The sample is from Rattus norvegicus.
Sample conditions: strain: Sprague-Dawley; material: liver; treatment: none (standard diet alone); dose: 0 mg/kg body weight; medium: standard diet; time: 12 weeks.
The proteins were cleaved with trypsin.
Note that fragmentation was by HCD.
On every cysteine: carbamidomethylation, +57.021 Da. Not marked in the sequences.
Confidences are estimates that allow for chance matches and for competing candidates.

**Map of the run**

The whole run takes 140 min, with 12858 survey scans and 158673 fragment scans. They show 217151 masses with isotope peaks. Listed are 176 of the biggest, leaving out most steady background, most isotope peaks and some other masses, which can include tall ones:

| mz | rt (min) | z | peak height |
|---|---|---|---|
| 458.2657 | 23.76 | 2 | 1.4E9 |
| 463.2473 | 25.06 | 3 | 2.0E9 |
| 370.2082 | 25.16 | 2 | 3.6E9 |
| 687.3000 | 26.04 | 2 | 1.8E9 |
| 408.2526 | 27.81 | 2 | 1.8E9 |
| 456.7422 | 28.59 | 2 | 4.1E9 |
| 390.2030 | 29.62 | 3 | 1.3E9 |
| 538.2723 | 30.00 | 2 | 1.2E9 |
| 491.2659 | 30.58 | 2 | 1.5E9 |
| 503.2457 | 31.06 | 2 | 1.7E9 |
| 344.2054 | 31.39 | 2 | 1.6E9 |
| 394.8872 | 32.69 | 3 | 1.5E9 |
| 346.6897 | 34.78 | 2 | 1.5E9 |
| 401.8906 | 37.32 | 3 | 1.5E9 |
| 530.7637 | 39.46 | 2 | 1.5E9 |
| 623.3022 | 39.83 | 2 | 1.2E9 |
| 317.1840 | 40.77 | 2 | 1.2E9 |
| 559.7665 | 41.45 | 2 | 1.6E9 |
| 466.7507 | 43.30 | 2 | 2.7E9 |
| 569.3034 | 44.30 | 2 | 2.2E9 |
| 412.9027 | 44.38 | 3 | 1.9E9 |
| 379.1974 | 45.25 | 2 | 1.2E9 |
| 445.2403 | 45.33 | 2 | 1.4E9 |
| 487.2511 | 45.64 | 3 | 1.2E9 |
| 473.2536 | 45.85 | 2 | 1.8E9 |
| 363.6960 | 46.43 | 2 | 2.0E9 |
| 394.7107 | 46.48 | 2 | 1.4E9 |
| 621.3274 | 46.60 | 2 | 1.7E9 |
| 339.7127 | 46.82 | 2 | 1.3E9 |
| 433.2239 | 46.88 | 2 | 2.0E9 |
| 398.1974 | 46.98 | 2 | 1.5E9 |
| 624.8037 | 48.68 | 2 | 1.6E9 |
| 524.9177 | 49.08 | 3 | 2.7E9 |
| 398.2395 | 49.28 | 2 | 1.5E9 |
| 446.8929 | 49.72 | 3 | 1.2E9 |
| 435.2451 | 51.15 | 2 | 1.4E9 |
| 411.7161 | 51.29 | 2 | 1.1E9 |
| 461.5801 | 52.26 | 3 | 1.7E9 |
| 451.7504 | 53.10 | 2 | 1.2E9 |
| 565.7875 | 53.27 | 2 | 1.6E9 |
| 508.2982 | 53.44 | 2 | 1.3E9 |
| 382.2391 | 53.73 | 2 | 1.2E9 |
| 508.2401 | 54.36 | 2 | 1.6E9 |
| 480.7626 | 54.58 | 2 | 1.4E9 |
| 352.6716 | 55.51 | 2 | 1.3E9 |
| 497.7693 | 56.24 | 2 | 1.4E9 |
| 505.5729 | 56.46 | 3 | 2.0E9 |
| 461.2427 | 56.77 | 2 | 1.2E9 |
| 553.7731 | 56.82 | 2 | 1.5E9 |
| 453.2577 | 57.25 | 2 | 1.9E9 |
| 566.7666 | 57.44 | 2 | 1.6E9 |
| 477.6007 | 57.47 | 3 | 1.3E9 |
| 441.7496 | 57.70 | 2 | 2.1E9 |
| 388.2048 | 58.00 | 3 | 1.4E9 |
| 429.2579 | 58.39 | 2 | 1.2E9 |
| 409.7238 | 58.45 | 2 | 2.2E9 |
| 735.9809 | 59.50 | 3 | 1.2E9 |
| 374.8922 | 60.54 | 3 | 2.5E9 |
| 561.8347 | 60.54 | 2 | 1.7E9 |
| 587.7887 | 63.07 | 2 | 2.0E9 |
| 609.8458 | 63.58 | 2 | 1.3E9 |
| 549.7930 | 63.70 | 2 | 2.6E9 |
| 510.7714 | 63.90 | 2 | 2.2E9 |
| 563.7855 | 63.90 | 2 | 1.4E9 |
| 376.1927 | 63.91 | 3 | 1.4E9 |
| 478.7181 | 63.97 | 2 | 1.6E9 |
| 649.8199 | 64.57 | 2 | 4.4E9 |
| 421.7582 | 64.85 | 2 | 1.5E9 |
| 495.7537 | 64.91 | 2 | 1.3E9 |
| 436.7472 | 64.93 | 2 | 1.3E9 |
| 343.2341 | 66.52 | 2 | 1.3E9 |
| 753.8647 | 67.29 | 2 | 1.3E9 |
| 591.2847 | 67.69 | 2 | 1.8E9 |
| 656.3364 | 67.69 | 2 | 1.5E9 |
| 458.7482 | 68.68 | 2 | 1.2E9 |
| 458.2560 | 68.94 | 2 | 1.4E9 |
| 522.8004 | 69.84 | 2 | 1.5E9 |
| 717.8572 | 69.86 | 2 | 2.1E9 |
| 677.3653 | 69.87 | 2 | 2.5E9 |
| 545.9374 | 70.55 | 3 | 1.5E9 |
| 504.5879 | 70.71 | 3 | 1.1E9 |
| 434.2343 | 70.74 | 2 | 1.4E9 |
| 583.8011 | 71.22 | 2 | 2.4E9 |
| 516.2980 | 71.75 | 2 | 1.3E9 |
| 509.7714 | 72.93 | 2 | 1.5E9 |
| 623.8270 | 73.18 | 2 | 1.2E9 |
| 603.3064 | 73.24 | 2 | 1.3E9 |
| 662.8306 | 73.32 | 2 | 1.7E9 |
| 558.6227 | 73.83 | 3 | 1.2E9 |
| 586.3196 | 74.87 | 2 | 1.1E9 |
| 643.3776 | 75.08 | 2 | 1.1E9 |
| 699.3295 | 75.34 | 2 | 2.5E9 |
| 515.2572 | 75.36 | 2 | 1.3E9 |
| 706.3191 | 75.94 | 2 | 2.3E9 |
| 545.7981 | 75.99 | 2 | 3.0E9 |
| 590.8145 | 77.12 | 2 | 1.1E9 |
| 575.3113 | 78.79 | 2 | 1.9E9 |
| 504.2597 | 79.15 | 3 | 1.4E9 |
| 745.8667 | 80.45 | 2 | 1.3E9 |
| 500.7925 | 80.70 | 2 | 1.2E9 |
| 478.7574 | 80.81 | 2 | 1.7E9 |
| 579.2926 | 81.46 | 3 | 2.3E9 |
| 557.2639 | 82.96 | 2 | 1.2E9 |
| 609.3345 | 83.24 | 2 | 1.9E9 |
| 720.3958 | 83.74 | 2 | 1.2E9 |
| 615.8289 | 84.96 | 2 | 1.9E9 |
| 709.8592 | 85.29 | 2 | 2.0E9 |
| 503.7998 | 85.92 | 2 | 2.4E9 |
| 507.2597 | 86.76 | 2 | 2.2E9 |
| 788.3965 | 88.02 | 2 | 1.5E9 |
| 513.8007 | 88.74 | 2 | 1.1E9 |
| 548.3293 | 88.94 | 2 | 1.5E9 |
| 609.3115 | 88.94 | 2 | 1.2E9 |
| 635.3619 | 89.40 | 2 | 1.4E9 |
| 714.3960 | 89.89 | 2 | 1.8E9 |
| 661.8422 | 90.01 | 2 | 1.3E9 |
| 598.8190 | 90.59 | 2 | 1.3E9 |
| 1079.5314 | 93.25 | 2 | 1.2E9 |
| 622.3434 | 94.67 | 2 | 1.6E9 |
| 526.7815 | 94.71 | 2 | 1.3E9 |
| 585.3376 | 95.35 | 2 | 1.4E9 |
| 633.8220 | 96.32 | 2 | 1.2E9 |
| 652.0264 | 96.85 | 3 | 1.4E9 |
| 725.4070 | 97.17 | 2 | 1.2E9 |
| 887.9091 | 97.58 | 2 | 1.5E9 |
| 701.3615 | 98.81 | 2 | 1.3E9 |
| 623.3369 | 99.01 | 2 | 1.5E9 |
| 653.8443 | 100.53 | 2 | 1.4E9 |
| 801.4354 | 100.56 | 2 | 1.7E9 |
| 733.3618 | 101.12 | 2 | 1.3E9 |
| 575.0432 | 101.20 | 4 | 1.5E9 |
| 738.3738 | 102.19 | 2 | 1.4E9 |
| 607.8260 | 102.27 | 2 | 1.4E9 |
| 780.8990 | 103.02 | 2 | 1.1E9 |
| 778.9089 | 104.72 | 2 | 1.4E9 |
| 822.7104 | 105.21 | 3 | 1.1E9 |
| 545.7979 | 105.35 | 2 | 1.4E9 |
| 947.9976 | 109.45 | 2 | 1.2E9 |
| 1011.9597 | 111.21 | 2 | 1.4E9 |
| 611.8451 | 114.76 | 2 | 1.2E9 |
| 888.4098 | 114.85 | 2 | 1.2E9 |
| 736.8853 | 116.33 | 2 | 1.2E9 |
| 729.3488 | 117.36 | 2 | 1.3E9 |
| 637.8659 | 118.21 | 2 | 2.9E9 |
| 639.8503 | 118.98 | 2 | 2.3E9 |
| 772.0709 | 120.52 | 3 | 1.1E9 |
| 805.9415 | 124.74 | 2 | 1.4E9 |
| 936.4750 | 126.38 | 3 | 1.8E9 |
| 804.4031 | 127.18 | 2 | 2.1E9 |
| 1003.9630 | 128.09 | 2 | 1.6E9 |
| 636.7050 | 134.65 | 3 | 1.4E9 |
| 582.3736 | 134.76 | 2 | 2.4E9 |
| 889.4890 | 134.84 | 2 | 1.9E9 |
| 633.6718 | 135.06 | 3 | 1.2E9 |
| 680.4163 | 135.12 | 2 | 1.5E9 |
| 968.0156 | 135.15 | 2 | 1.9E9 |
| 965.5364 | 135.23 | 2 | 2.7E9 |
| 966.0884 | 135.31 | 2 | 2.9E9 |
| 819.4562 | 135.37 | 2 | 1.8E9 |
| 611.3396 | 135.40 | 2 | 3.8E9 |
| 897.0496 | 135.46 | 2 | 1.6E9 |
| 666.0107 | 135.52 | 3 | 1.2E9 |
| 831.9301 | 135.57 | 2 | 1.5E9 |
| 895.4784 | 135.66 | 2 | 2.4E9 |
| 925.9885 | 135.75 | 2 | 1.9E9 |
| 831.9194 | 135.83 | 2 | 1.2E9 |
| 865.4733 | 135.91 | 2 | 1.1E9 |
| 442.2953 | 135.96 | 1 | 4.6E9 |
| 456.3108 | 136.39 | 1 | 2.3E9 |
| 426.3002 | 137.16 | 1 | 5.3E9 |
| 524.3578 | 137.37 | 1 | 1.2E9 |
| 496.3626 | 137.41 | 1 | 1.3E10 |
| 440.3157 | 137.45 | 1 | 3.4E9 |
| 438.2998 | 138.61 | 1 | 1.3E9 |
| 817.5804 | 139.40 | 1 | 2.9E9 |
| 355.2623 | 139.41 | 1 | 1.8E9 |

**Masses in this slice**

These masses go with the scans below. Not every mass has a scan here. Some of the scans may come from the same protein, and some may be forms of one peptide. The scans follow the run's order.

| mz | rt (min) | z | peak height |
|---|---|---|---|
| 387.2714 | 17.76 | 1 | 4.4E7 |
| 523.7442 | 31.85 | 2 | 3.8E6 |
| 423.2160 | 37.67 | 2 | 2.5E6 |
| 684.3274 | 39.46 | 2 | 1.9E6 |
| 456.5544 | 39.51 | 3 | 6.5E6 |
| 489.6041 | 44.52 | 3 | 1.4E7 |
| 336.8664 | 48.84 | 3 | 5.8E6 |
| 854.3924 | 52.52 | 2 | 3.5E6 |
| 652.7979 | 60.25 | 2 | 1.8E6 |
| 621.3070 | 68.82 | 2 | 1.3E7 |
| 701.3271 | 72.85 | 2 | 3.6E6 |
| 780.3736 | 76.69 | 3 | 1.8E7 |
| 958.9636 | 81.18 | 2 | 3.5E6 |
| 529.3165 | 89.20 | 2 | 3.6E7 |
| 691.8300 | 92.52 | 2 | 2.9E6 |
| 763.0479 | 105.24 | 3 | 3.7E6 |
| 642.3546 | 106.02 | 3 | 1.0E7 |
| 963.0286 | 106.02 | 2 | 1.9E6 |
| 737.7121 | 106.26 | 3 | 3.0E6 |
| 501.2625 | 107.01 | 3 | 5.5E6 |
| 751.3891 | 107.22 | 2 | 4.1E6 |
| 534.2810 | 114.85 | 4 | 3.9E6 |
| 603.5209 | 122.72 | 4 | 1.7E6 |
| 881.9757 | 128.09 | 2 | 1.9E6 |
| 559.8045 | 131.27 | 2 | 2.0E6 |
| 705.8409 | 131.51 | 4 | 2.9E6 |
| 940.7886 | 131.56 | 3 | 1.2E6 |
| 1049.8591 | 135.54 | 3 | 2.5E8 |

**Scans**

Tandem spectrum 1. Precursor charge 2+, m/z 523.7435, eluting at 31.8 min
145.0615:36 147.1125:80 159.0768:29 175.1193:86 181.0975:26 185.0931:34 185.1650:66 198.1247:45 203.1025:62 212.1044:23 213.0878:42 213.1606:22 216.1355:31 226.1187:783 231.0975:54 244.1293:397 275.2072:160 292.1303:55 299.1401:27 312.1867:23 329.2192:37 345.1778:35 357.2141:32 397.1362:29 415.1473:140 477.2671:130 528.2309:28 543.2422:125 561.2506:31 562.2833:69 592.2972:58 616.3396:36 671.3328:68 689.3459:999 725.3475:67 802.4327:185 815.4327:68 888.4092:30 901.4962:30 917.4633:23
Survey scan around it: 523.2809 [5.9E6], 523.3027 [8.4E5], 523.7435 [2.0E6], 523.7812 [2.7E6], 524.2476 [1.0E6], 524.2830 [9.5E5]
Best match: GTYYTNEAK (90%)
From: Glycophorin-C (Gypc, Q6XFR6)
Fragment annotation: 147.11 y1, 562.28 y5, 725.35 y6, 888.41 y7, 159.08 b2
Probably mixed in: GSVLPDSDKK (2+, m/z 523.28): 145.06 b2, 244.13 b3, 275.21 y2, 357.21 b4, 477.27 y4, 592.30 y5, 689.35 y6, 802.43 y7, 901.50 y8

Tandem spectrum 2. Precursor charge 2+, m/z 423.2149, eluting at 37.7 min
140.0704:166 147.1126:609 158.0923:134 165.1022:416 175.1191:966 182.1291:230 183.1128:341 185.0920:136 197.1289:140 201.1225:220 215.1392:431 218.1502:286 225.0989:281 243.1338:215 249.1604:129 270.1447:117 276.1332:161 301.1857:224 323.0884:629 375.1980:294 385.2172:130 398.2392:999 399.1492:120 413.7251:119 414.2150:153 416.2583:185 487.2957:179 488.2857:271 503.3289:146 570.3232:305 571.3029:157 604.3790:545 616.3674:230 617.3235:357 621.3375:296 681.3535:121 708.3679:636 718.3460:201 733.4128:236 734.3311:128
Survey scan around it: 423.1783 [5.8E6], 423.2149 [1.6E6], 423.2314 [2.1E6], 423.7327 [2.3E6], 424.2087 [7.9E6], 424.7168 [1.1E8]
Best match: HSAIFDR (90%)
From: 55 kDa erythrocyte membrane protein (Mpp1, Q6F6B2)
Fragment annotation: 175.12 y1, 621.34 y5, 708.37 y6, 225.10 b2, 158.09 y1-NH3, 414.22 p-H2O^2+

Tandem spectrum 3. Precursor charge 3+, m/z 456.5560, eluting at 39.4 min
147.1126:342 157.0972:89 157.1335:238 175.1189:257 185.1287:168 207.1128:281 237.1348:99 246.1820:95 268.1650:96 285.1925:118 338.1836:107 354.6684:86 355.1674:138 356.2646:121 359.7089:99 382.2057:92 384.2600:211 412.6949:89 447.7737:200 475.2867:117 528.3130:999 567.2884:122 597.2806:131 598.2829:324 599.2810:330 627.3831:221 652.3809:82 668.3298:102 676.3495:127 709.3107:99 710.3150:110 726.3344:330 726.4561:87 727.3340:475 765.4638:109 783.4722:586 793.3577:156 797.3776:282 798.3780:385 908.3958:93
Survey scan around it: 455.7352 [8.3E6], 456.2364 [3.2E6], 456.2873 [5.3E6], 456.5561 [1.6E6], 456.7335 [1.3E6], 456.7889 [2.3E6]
Best match: AYPKDPYQEEK (90%)
From: Lysosomal acid phosphatase (Acp2, P20611)
Fragment annotation: 147.11 y1, 793.36 y6, 908.40 y7, 567.29 y9^2+, 207.11 a2
Probably mixed in: KGVVPGGGLK (2+, m/z 456.29): 285.19 b3, 384.26 b4, 528.31 y6, 627.38 y7, 652.38 b8, 726.46 y8, 765.46 b9, 783.47 y9

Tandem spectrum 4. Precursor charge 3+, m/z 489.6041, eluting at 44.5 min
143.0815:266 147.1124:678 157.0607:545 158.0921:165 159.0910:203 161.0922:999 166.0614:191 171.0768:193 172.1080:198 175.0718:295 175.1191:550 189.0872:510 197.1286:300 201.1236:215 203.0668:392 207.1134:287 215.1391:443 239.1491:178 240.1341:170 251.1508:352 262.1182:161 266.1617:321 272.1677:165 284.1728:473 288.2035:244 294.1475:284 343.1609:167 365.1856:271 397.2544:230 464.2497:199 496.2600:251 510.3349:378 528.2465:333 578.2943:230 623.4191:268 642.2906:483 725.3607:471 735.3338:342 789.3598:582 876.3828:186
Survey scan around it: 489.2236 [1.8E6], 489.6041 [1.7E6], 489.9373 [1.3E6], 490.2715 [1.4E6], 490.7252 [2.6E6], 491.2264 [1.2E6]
Best match: SDQKQEQLLLHK (99%)
From: Signal transducer and activator of transcription 1 (Stat1, A0A0G2JX93)
Fragment annotation: 147.11 y1, 284.17 y2, 397.25 y3, 510.33 y4, 623.42 y5, 203.07 b2, 294.15 b5^2+, 266.16 y2-H2O, 175.07 a2
Probably mixed in: TSFNYAM[Oxidation]K (2+, m/z 489.22): 189.09 b2, 365.19 y3, 528.25 y4, 642.29 y5, 789.36 y6

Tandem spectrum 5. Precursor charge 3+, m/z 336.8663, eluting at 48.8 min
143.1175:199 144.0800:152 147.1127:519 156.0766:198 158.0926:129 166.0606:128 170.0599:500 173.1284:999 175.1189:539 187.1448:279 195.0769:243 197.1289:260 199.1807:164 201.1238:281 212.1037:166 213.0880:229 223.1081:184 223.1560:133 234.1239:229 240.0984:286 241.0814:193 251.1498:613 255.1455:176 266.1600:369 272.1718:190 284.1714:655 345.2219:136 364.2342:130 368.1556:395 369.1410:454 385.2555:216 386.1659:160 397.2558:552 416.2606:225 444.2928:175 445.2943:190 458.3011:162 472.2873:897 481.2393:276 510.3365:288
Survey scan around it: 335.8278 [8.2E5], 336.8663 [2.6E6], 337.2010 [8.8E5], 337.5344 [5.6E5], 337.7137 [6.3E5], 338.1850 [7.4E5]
Compared with scan 4, this peptide measures about 458.21 Da lighter. The peaks in common include that scan's y1, y2, y3 and y4.
Best match: QEQLLLHK (99%)
From: Signal transducer and activator of transcription 1 (Stat1, A0A0G2JX93)
Fragment annotation: 147.11 y1, 284.17 y2, 397.26 y3, 510.34 y4, 386.17 b3, 266.16 y2-H2O, 240.10 b2-H2O, 241.08 b2-NH3, 368.16 b3-H2O, 369.14 b3-NH3, 481.24 b4-H2O, 364.23 internal LLH

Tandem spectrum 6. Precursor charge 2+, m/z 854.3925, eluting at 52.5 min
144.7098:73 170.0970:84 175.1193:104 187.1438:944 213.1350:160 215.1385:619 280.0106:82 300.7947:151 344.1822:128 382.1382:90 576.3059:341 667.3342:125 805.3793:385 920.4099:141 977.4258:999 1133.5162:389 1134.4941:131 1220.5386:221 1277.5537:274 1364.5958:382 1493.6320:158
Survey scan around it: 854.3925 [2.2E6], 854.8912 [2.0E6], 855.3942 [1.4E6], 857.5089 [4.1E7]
Best match: TLESGSGVGDGGDSGSGLR (99%)
From: 55 kDa erythrocyte membrane protein (Mpp1, Q6F6B2)
Fragment annotation: 175.12 y1, 576.31 y6, 805.38 y9, 920.41 y10, 977.43 y11, 1133.52 y13, 1220.54 y14, 1277.55 y15, 1364.60 y16, 1493.63 y17, 215.14 b2, 344.18 b3, 187.14 a2

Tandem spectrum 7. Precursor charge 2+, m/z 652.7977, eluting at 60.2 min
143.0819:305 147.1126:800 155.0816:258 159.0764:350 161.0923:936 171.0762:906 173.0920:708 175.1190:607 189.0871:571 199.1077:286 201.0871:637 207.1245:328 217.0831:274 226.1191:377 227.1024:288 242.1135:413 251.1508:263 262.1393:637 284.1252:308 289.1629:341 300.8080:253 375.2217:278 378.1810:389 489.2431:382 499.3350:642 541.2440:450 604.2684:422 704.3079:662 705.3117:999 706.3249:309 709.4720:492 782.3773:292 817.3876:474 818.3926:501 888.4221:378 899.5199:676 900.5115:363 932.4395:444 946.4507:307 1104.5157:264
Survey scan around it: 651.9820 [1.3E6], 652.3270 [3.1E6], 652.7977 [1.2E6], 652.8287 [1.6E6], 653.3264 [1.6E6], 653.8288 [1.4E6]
Best match: AEDTAIYYCAK (99%)
From: Ig-like domain-containing protein (AABR07065782.1, F1LWD0)
Fragment annotation: 147.11 y1, 378.18 y3, 541.24 y4, 704.31 y5, 817.39 y6, 888.42 y7, 201.09 b2, 173.09 a2, 818.39 y6 13C
Probably mixed in: IHSVNSGSPEGALTDAENR (3+, m/z 651.98): 175.12 y1, 251.15 b2, 289.16 y2, 489.24 y4, 604.27 y5, 705.31 y6, 782.38 b8

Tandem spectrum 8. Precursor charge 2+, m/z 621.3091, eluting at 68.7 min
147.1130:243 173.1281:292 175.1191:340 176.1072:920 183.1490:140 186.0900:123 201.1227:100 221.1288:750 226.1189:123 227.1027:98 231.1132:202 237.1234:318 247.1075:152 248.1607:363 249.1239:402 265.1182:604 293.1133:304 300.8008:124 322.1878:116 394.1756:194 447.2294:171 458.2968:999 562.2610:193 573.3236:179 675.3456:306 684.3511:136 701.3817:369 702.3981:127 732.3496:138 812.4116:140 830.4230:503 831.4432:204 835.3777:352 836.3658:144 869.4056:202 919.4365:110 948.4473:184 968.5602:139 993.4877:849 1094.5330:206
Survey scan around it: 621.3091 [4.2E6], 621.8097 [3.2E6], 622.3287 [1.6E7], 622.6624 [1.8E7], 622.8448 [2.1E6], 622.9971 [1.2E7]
Best match: FTYEQDPITK (99%)
From: Signal transducer and activator of transcription 1 (Stat1, A0A0G2JX93)
Fragment annotation: 147.11 y1, 248.16 y2, 458.30 y4, 573.32 y5, 701.38 y6, 830.42 y7, 993.49 y8, 1094.53 y9, 249.12 b2, 684.35 y6-NH3, 812.41 y7-H2O, 231.11 b2-H2O, 394.18 b3-H2O, 221.13 a2, 237.12 internal TY-CO, 247.11 internal TY-H2O, 265.12 internal TY, 293.11 internal YE

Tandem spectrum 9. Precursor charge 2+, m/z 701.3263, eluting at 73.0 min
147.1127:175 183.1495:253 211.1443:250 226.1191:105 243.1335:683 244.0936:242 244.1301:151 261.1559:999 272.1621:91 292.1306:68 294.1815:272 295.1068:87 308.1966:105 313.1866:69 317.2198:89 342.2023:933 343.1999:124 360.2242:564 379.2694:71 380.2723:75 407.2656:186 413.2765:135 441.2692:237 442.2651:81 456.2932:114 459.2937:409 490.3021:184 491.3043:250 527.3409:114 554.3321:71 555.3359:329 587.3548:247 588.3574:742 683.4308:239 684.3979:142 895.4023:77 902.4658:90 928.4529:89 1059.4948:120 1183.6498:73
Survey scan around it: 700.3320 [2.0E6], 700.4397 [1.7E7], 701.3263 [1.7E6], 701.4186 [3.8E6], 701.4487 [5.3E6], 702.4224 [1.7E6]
Best match: DQVMCIEHEIK (90%)
From: Signal transducer and activator of transcription 1 (Stat1, A0A0G2JX93)
Fragment annotation: 147.11 y1, 928.45 y7, 1059.49 y8, 244.09 b2

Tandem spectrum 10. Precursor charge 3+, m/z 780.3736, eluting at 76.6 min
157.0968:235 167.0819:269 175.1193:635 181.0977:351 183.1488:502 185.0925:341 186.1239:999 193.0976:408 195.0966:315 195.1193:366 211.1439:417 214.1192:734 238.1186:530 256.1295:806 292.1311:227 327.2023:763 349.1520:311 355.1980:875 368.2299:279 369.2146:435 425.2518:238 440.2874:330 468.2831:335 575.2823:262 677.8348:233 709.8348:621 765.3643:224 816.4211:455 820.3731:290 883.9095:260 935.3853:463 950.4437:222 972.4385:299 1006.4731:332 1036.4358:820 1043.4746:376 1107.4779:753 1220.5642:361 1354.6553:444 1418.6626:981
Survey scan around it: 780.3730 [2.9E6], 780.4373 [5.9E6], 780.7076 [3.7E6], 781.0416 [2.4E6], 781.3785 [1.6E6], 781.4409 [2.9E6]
Best match: GIAANEFLEFGSFRGDM[Oxidation]FGTR with an M+1 precursor (25%) / DRSAFADSQLGNADLEMTLER (15%)
From: 55 kDa erythrocyte membrane protein (Mpp1, Q6F6B2), if the peptide is right
Fragment annotation, assuming the first: 175.12 y1, 816.42 b8

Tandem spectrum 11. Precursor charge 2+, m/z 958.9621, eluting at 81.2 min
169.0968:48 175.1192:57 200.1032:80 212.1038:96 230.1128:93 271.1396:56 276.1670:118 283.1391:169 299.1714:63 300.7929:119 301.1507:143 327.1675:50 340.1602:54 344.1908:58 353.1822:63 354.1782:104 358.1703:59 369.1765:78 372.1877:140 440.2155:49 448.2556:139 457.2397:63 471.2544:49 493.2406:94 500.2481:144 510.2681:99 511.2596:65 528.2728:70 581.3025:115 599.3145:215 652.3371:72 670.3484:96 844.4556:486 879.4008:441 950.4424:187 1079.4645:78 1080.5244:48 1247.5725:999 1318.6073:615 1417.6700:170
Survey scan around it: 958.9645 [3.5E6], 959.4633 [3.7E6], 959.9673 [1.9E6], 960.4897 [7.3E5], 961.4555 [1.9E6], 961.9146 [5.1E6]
Best match: AASAAQVAPAEAPSCSPFGK (99%)
From: 55 kDa erythrocyte membrane protein (Mpp1, Q6F6B2)
Fragment annotation: 448.26 y4, 879.40 y8, 950.44 y9, 1247.57 y12, 1318.61 y13, 1417.67 y14, 230.11 b3, 301.15 b4, 372.19 b5, 500.25 b6, 599.31 b7, 670.35 b8, 212.10 b3-H2O, 283.14 b4-H2O, 354.18 b5-H2O, 581.30 b7-H2O, 652.34 b8-H2O, 344.19 a5, 169.10 internal AP, 200.10 internal AQ, 271.14 internal AAQ, 299.17 internal AQV, 358.17 internal SAAQ, 369.18 internal APAE

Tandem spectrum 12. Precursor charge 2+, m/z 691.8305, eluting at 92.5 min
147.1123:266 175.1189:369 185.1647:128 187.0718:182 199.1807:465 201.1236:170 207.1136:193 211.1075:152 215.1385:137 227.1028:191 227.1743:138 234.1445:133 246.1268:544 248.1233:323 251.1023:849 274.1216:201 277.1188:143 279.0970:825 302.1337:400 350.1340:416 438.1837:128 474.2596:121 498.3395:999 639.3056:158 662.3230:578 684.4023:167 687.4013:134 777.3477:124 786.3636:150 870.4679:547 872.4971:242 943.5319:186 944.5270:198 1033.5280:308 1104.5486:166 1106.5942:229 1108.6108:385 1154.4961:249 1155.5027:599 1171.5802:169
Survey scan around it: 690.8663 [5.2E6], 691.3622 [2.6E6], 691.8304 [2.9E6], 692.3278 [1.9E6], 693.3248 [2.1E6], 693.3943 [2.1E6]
Best match: DYAYGEADPLIR (99%)
From: Tubulin tyrosine ligase like 12 (Ttll12, D4A1Q9)
Fragment annotation: 175.12 y1, 498.34 y4, 684.40 y6, 870.47 y8, 1033.53 y9, 279.10 b2, 350.13 b3, 251.10 a2

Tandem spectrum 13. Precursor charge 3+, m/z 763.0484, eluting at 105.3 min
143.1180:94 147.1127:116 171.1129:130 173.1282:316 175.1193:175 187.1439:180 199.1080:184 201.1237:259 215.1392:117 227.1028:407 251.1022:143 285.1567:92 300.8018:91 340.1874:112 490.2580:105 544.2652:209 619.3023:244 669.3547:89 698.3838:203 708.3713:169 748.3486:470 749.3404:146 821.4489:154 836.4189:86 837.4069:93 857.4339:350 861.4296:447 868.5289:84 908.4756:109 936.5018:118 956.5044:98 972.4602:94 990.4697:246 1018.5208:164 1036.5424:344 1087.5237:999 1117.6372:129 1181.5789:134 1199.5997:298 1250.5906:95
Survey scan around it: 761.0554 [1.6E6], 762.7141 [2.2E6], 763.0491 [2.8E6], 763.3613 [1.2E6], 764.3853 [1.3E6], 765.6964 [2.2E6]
Best match: SLLQEHLSQYPEIEEEVSR with an M+1 precursor (99%)
From: NADH dehydrogenase [ubiquinone] 1 alpha subcomplex assembly factor 4 (Ndufaf4, Q9NQR8)
Fragment annotation: 175.12 y1, 490.26 y4, 619.30 y5, 748.35 y6, 861.43 y7, 990.47 y8, 1087.52 y9, 544.27 y9^2+, 1250.59 y10, 201.12 b2, 708.37 b6, 821.45 b7, 908.48 b8, 1036.54 b9, 1199.60 b10, 972.46 y8-H2O, 1018.52 b9-H2O, 1181.58 b10-H2O, 173.13 a2, 199.11 internal PE-CO, 227.10 internal PE, 340.19 internal PEI

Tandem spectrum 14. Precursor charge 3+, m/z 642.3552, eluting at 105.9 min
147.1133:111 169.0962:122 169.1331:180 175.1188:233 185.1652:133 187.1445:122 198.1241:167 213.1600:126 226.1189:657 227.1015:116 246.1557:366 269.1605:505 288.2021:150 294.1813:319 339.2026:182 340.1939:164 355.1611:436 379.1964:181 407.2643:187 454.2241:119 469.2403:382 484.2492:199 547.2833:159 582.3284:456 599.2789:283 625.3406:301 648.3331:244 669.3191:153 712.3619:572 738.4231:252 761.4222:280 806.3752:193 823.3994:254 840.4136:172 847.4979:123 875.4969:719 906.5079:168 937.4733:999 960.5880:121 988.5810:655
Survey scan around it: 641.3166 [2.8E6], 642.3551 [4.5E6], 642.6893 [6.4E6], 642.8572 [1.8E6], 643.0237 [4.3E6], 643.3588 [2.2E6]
Best match: KVPEQPPVLPQLDSQHL (99%)
From: Nucleobindin-1 (Nucb1, Q63083)
Fragment annotation: 269.16 y2, 484.25 y4, 599.28 y5, 712.36 y6, 840.41 y7, 937.47 y8, 469.24 y8^2+, 582.33 b5, 340.19 b6^2+, 875.50 b8, 988.58 b9, 823.40 y7-NH3, 847.50 a8, 960.59 a9, 185.17 internal VL-CO, 198.12 internal QP-CO, 213.16 internal VL, 226.12 internal QP, 227.10 internal PE, 294.18 internal PPV, 339.20 internal LPQ, 355.16 internal PEQ, 407.26 internal PPVL, 648.33 internal PEQPPV, 669.32 internal PQLDSQ

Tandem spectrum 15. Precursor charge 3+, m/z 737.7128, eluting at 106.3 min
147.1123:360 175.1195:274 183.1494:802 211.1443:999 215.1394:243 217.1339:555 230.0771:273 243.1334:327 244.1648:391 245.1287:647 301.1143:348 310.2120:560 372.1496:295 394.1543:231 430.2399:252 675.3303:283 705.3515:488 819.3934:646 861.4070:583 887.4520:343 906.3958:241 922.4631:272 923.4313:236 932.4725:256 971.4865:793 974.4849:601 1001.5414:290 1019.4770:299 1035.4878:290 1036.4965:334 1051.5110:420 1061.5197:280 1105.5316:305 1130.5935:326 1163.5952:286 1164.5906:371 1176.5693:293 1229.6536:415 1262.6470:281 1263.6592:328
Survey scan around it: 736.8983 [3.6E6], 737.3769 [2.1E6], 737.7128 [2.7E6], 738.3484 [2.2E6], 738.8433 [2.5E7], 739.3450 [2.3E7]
Best match: QGSLHVGDEILEINGTDVTGR with an M+1 precursor (90%)
From: 55 kDa erythrocyte membrane protein (Mpp1, Q6F6B2)
Fragment annotation: 175.12 y1, 705.35 y7, 819.39 y8, 932.47 y9, 1061.52 y10, 923.43 b9, 1036.50 b10, 906.40 b9-NH3, 1019.48 b10-NH3, 245.13 a3

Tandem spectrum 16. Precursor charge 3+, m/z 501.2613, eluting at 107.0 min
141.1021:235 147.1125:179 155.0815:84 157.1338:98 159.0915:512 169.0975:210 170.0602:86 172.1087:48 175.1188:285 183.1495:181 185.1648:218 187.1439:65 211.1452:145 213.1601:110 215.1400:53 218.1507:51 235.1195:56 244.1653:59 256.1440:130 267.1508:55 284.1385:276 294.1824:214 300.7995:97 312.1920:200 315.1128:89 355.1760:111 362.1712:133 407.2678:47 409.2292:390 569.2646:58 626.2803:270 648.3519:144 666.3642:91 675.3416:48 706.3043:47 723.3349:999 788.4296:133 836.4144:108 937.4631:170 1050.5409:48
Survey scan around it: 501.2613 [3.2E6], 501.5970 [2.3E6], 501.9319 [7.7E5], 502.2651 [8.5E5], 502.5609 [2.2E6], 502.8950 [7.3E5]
Best match: APWPLTLPGCPHR (99%)
From: Lysosomal acid phosphatase (Acp2, P20611)
Fragment annotation: 175.12 y1, 409.23 y3, 569.26 y4, 626.28 y5, 723.33 y6, 362.17 y6^2+, 836.41 y7, 937.46 y8, 1050.54 y9, 169.10 b2, 355.18 b3, 666.36 b6, 706.30 y6-NH3, 648.35 b6-H2O, 141.10 a2, 155.08 internal PG, 183.15 internal PL-CO, 187.14 internal LT-CO, 211.15 internal PL, 215.14 internal LT, 235.12 internal PH, 256.14 internal PW-CO, 284.14 internal PW, 294.18 internal PLT-H2O, 312.19 internal PLT, 315.11 internal PGC, 159.09 W immonium

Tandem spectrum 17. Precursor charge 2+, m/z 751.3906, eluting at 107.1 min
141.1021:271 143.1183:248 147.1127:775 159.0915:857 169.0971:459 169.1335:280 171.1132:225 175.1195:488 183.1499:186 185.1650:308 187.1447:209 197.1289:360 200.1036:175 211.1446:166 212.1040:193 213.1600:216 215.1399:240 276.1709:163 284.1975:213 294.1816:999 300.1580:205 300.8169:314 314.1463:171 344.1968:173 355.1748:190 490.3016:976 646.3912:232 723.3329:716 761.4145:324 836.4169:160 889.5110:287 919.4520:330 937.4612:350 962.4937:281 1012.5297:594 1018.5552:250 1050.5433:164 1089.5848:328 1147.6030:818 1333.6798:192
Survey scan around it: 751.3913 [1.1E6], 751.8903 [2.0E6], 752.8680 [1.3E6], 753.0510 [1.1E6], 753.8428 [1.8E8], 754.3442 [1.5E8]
Same neutral mass as scan 16, at another charge and at about the same time. Recurring here: scan 16's b2, b3, y1, y6, y7, y8 and y9.
Best match: APWPLTLPGCPHR (99%)
From: Lysosomal acid phosphatase (Acp2, P20611)
Fragment annotation: 175.12 y1, 723.33 y6, 836.42 y7, 937.46 y8, 1050.54 y9, 1147.60 y10, 1333.68 y11, 169.10 b2, 355.17 b3, 919.45 y8-H2O, 141.10 a2, 159.09 W immonium

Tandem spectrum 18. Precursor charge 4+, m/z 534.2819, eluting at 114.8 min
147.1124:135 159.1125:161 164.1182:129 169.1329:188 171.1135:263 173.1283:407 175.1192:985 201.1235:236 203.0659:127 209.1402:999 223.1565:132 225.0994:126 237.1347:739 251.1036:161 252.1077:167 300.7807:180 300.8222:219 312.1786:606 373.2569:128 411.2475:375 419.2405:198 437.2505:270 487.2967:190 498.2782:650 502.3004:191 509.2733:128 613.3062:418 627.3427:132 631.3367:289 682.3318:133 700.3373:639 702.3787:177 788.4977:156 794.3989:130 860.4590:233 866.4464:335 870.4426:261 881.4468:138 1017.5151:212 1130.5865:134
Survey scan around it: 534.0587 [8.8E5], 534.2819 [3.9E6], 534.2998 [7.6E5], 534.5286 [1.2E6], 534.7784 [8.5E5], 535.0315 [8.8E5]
Best match: HSAIFDRLDVVSYEEVVR (90%)
From: 55 kDa erythrocyte membrane protein (Mpp1, Q6F6B2)
Fragment annotation: 175.12 y1, 373.26 y3, 502.30 y4, 631.34 y5, 794.40 y6, 881.45 y7, 225.10 b2, 627.34 b11^2+
Probably mixed in: HVSLPAFNHLFGLSDSVHR (4+, m/z 534.03): 237.13 b2, 312.18 y2, 411.25 y3, 437.25 b4, 498.28 y4, 613.31 y5, 700.34 y6, 870.44 y8, 1017.52 y9

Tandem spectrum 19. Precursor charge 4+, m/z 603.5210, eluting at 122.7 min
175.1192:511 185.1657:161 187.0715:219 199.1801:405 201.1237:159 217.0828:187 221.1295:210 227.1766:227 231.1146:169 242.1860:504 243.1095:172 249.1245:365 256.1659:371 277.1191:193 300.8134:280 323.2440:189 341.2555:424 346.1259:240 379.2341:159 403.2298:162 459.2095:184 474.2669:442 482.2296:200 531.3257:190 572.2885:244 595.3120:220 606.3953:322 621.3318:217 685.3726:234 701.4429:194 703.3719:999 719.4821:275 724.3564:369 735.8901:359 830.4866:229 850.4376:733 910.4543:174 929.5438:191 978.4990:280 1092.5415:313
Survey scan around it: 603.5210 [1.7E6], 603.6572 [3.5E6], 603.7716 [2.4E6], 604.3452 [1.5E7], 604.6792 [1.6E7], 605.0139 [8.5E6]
Best match: FTFTDSEADADVYFHFSHFK (60%)
From: Tubulin tyrosine ligase like 12 (Ttll12, D4A1Q9), if the peptide is right
Fragment annotation: 249.12 b2, 231.11 b2-H2O, 221.13 a2

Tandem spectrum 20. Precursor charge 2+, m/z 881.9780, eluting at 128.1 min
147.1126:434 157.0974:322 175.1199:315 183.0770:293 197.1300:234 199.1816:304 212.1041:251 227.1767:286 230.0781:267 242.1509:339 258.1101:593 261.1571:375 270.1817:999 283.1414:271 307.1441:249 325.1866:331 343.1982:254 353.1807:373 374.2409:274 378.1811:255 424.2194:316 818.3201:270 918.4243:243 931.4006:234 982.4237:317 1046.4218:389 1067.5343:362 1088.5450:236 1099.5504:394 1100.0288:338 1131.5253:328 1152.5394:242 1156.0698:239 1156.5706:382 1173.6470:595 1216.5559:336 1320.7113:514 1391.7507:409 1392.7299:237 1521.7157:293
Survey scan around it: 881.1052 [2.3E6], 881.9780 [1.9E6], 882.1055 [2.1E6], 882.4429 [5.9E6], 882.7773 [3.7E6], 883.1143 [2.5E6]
Best match: EAGLAFSTGDVIQVINK with an M+1 precursor (90%)
From: 55 kDa erythrocyte membrane protein (Mpp1, Q6F6B2)
Fragment annotation: 147.11 y1, 261.16 y2, 374.24 y3, 1173.65 y11, 1320.71 y12, 1391.75 y13, 258.11 b3, 183.08 b2-H2O, 353.18 b4-H2O, 424.22 b5-H2O, 931.40 b10-H2O, 242.15 internal AGL

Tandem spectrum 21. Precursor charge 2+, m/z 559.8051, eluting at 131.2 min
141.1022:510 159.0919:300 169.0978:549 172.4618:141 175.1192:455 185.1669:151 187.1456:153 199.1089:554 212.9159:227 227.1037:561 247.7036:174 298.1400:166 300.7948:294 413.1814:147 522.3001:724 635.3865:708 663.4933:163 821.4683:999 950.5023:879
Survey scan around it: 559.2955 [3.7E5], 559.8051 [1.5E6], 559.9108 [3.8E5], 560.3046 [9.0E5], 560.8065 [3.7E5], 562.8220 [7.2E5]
Best match: APEWLSFIR (99%)
From: Ig-like domain-containing protein (AABR07065782.1, F1LWD0)
Fragment annotation: 175.12 y1, 522.30 y4, 635.39 y5, 821.47 y6, 950.50 y7, 169.10 b2, 298.14 b3, 141.10 a2, 199.11 internal PE-CO, 227.10 internal PE, 413.18 internal PEW, 159.09 W immonium

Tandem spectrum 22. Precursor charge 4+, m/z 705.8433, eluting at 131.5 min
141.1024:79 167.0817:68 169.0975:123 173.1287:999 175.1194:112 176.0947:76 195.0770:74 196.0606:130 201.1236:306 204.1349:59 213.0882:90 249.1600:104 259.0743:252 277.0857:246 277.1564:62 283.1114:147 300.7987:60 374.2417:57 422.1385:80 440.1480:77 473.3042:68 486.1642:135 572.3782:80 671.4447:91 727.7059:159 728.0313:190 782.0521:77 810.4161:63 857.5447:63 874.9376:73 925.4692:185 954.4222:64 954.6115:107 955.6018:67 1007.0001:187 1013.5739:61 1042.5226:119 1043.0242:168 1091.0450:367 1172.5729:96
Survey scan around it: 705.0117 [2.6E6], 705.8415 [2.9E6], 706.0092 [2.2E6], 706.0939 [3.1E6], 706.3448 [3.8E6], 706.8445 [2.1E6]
Best match: TVEM[Oxidation]YPAYTEEELKRFEEELAAR (90%)
From: Nucleobindin-1 (Nucb1, Q63083)
Fragment annotation: 175.12 y1, 810.42 y13^2+, 874.94 y14^2+, 925.47 y15^2+, 1007.00 y16^2+, 1042.52 y17^2+, 1091.05 y18^2+, 727.71 y18^3+, 1172.57 y19^2+, 782.05 y19^3+, 201.12 b2, 173.13 a2, 141.10 internal PA-CO, 169.10 internal PA, 259.07 internal EM[Oxidation]-H2O, 277.09 internal EM[Oxidation], 422.14 internal EM[Oxidation]Y-H2O, 440.15 internal EM[Oxidation]Y, 1043.02 y17^2+ 13C

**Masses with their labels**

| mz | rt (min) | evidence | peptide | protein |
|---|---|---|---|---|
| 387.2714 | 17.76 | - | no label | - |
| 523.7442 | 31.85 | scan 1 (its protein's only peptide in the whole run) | GTYYTNEAK | Gypc (rests on one peptide) |
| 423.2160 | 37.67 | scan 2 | HSAIFDR | Mpp1 |
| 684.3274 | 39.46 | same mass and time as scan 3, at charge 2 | AYPKDPYQEEK | Acp2 |
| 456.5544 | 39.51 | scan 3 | AYPKDPYQEEK | Acp2 |
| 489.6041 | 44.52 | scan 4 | SDQKQEQLLLHK | Stat1 |
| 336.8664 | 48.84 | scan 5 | QEQLLLHK | Stat1 |
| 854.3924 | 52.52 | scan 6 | TLESGSGVGDGGDSGSGLR | Mpp1 |
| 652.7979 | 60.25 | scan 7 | AEDTAIYYCAK | Ig-like domain-containing protein (F1LWD0) |
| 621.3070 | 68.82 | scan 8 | FTYEQDPITK | Stat1 |
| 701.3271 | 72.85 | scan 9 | DQVMCIEHEIK | Stat1 |
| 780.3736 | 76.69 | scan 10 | GIAANEFLEFGSFRGDM[Oxidation]FGTR with an M+1 precursor (only a guess) | Mpp1, if the peptide is right |
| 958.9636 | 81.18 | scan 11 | AASAAQVAPAEAPSCSPFGK | Mpp1 |
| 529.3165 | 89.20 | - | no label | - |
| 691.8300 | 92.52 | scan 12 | DYAYGEADPLIR | Ttll12 |
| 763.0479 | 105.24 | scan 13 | SLLQEHLSQYPEIEEEVSR with an M+1 precursor | Ndufaf4 |
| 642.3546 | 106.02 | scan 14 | KVPEQPPVLPQLDSQHL | Nucb1 |
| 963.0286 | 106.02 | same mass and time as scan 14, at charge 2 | KVPEQPPVLPQLDSQHL | Nucb1 |
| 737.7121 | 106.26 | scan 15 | QGSLHVGDEILEINGTDVTGR with an M+1 precursor | Mpp1 |
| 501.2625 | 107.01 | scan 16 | APWPLTLPGCPHR | Acp2 |
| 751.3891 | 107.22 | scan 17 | APWPLTLPGCPHR | Acp2 |
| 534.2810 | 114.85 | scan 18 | HSAIFDRLDVVSYEEVVR | Mpp1 |
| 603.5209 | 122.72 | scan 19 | FTFTDSEADADVYFHFSHFK (uncertain) | Ttll12, if the peptide is right |
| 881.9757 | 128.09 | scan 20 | EAGLAFSTGDVIQVINK with an M+1 precursor | Mpp1 |
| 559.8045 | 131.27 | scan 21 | APEWLSFIR | Ig-like domain-containing protein (F1LWD0) |
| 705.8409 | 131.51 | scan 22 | TVEM[Oxidation]YPAYTEEELKRFEEELAAR | Nucb1 |
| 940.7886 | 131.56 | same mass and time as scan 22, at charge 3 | TVEM[Oxidation]YPAYTEEELKRFEEELAAR | Nucb1 |
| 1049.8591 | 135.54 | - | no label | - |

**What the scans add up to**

- Scans 2, 6, 11, 15, 18 and 20: 6 peptides of 55 kDa erythrocyte membrane protein (Mpp1, Q6F6B2). These scans cover residues 2-20, 109-129, 182-198, 229-248 and 260-277 of its 467 residues. Scan 10 may belong here too.
- Scans 3, 16 and 17: 2 peptides of Lysosomal acid phosphatase (Acp2, P20611). These scans cover residues 50-60 and 336-348 of its 423 residues.
- Scans 4, 5, 8 and 9: 4 peptides of Signal transducer and activator of transcription 1 (Stat1, A0A0G2JX93). These scans cover residues 595-605, 634-645 and 731-740 of its 1205 residues.
- Scans 7 and 21: 2 peptides of Ig-like domain-containing protein (AABR07065782.1, F1LWD0). These scans cover residues 44-52 and 90-100 of its 109 residues.
- Scans 14 and 22: 2 peptides of Nucleobindin-1 (Nucb1, Q63083). These scans cover residues 334-356 and 443-459 of its 459 residues.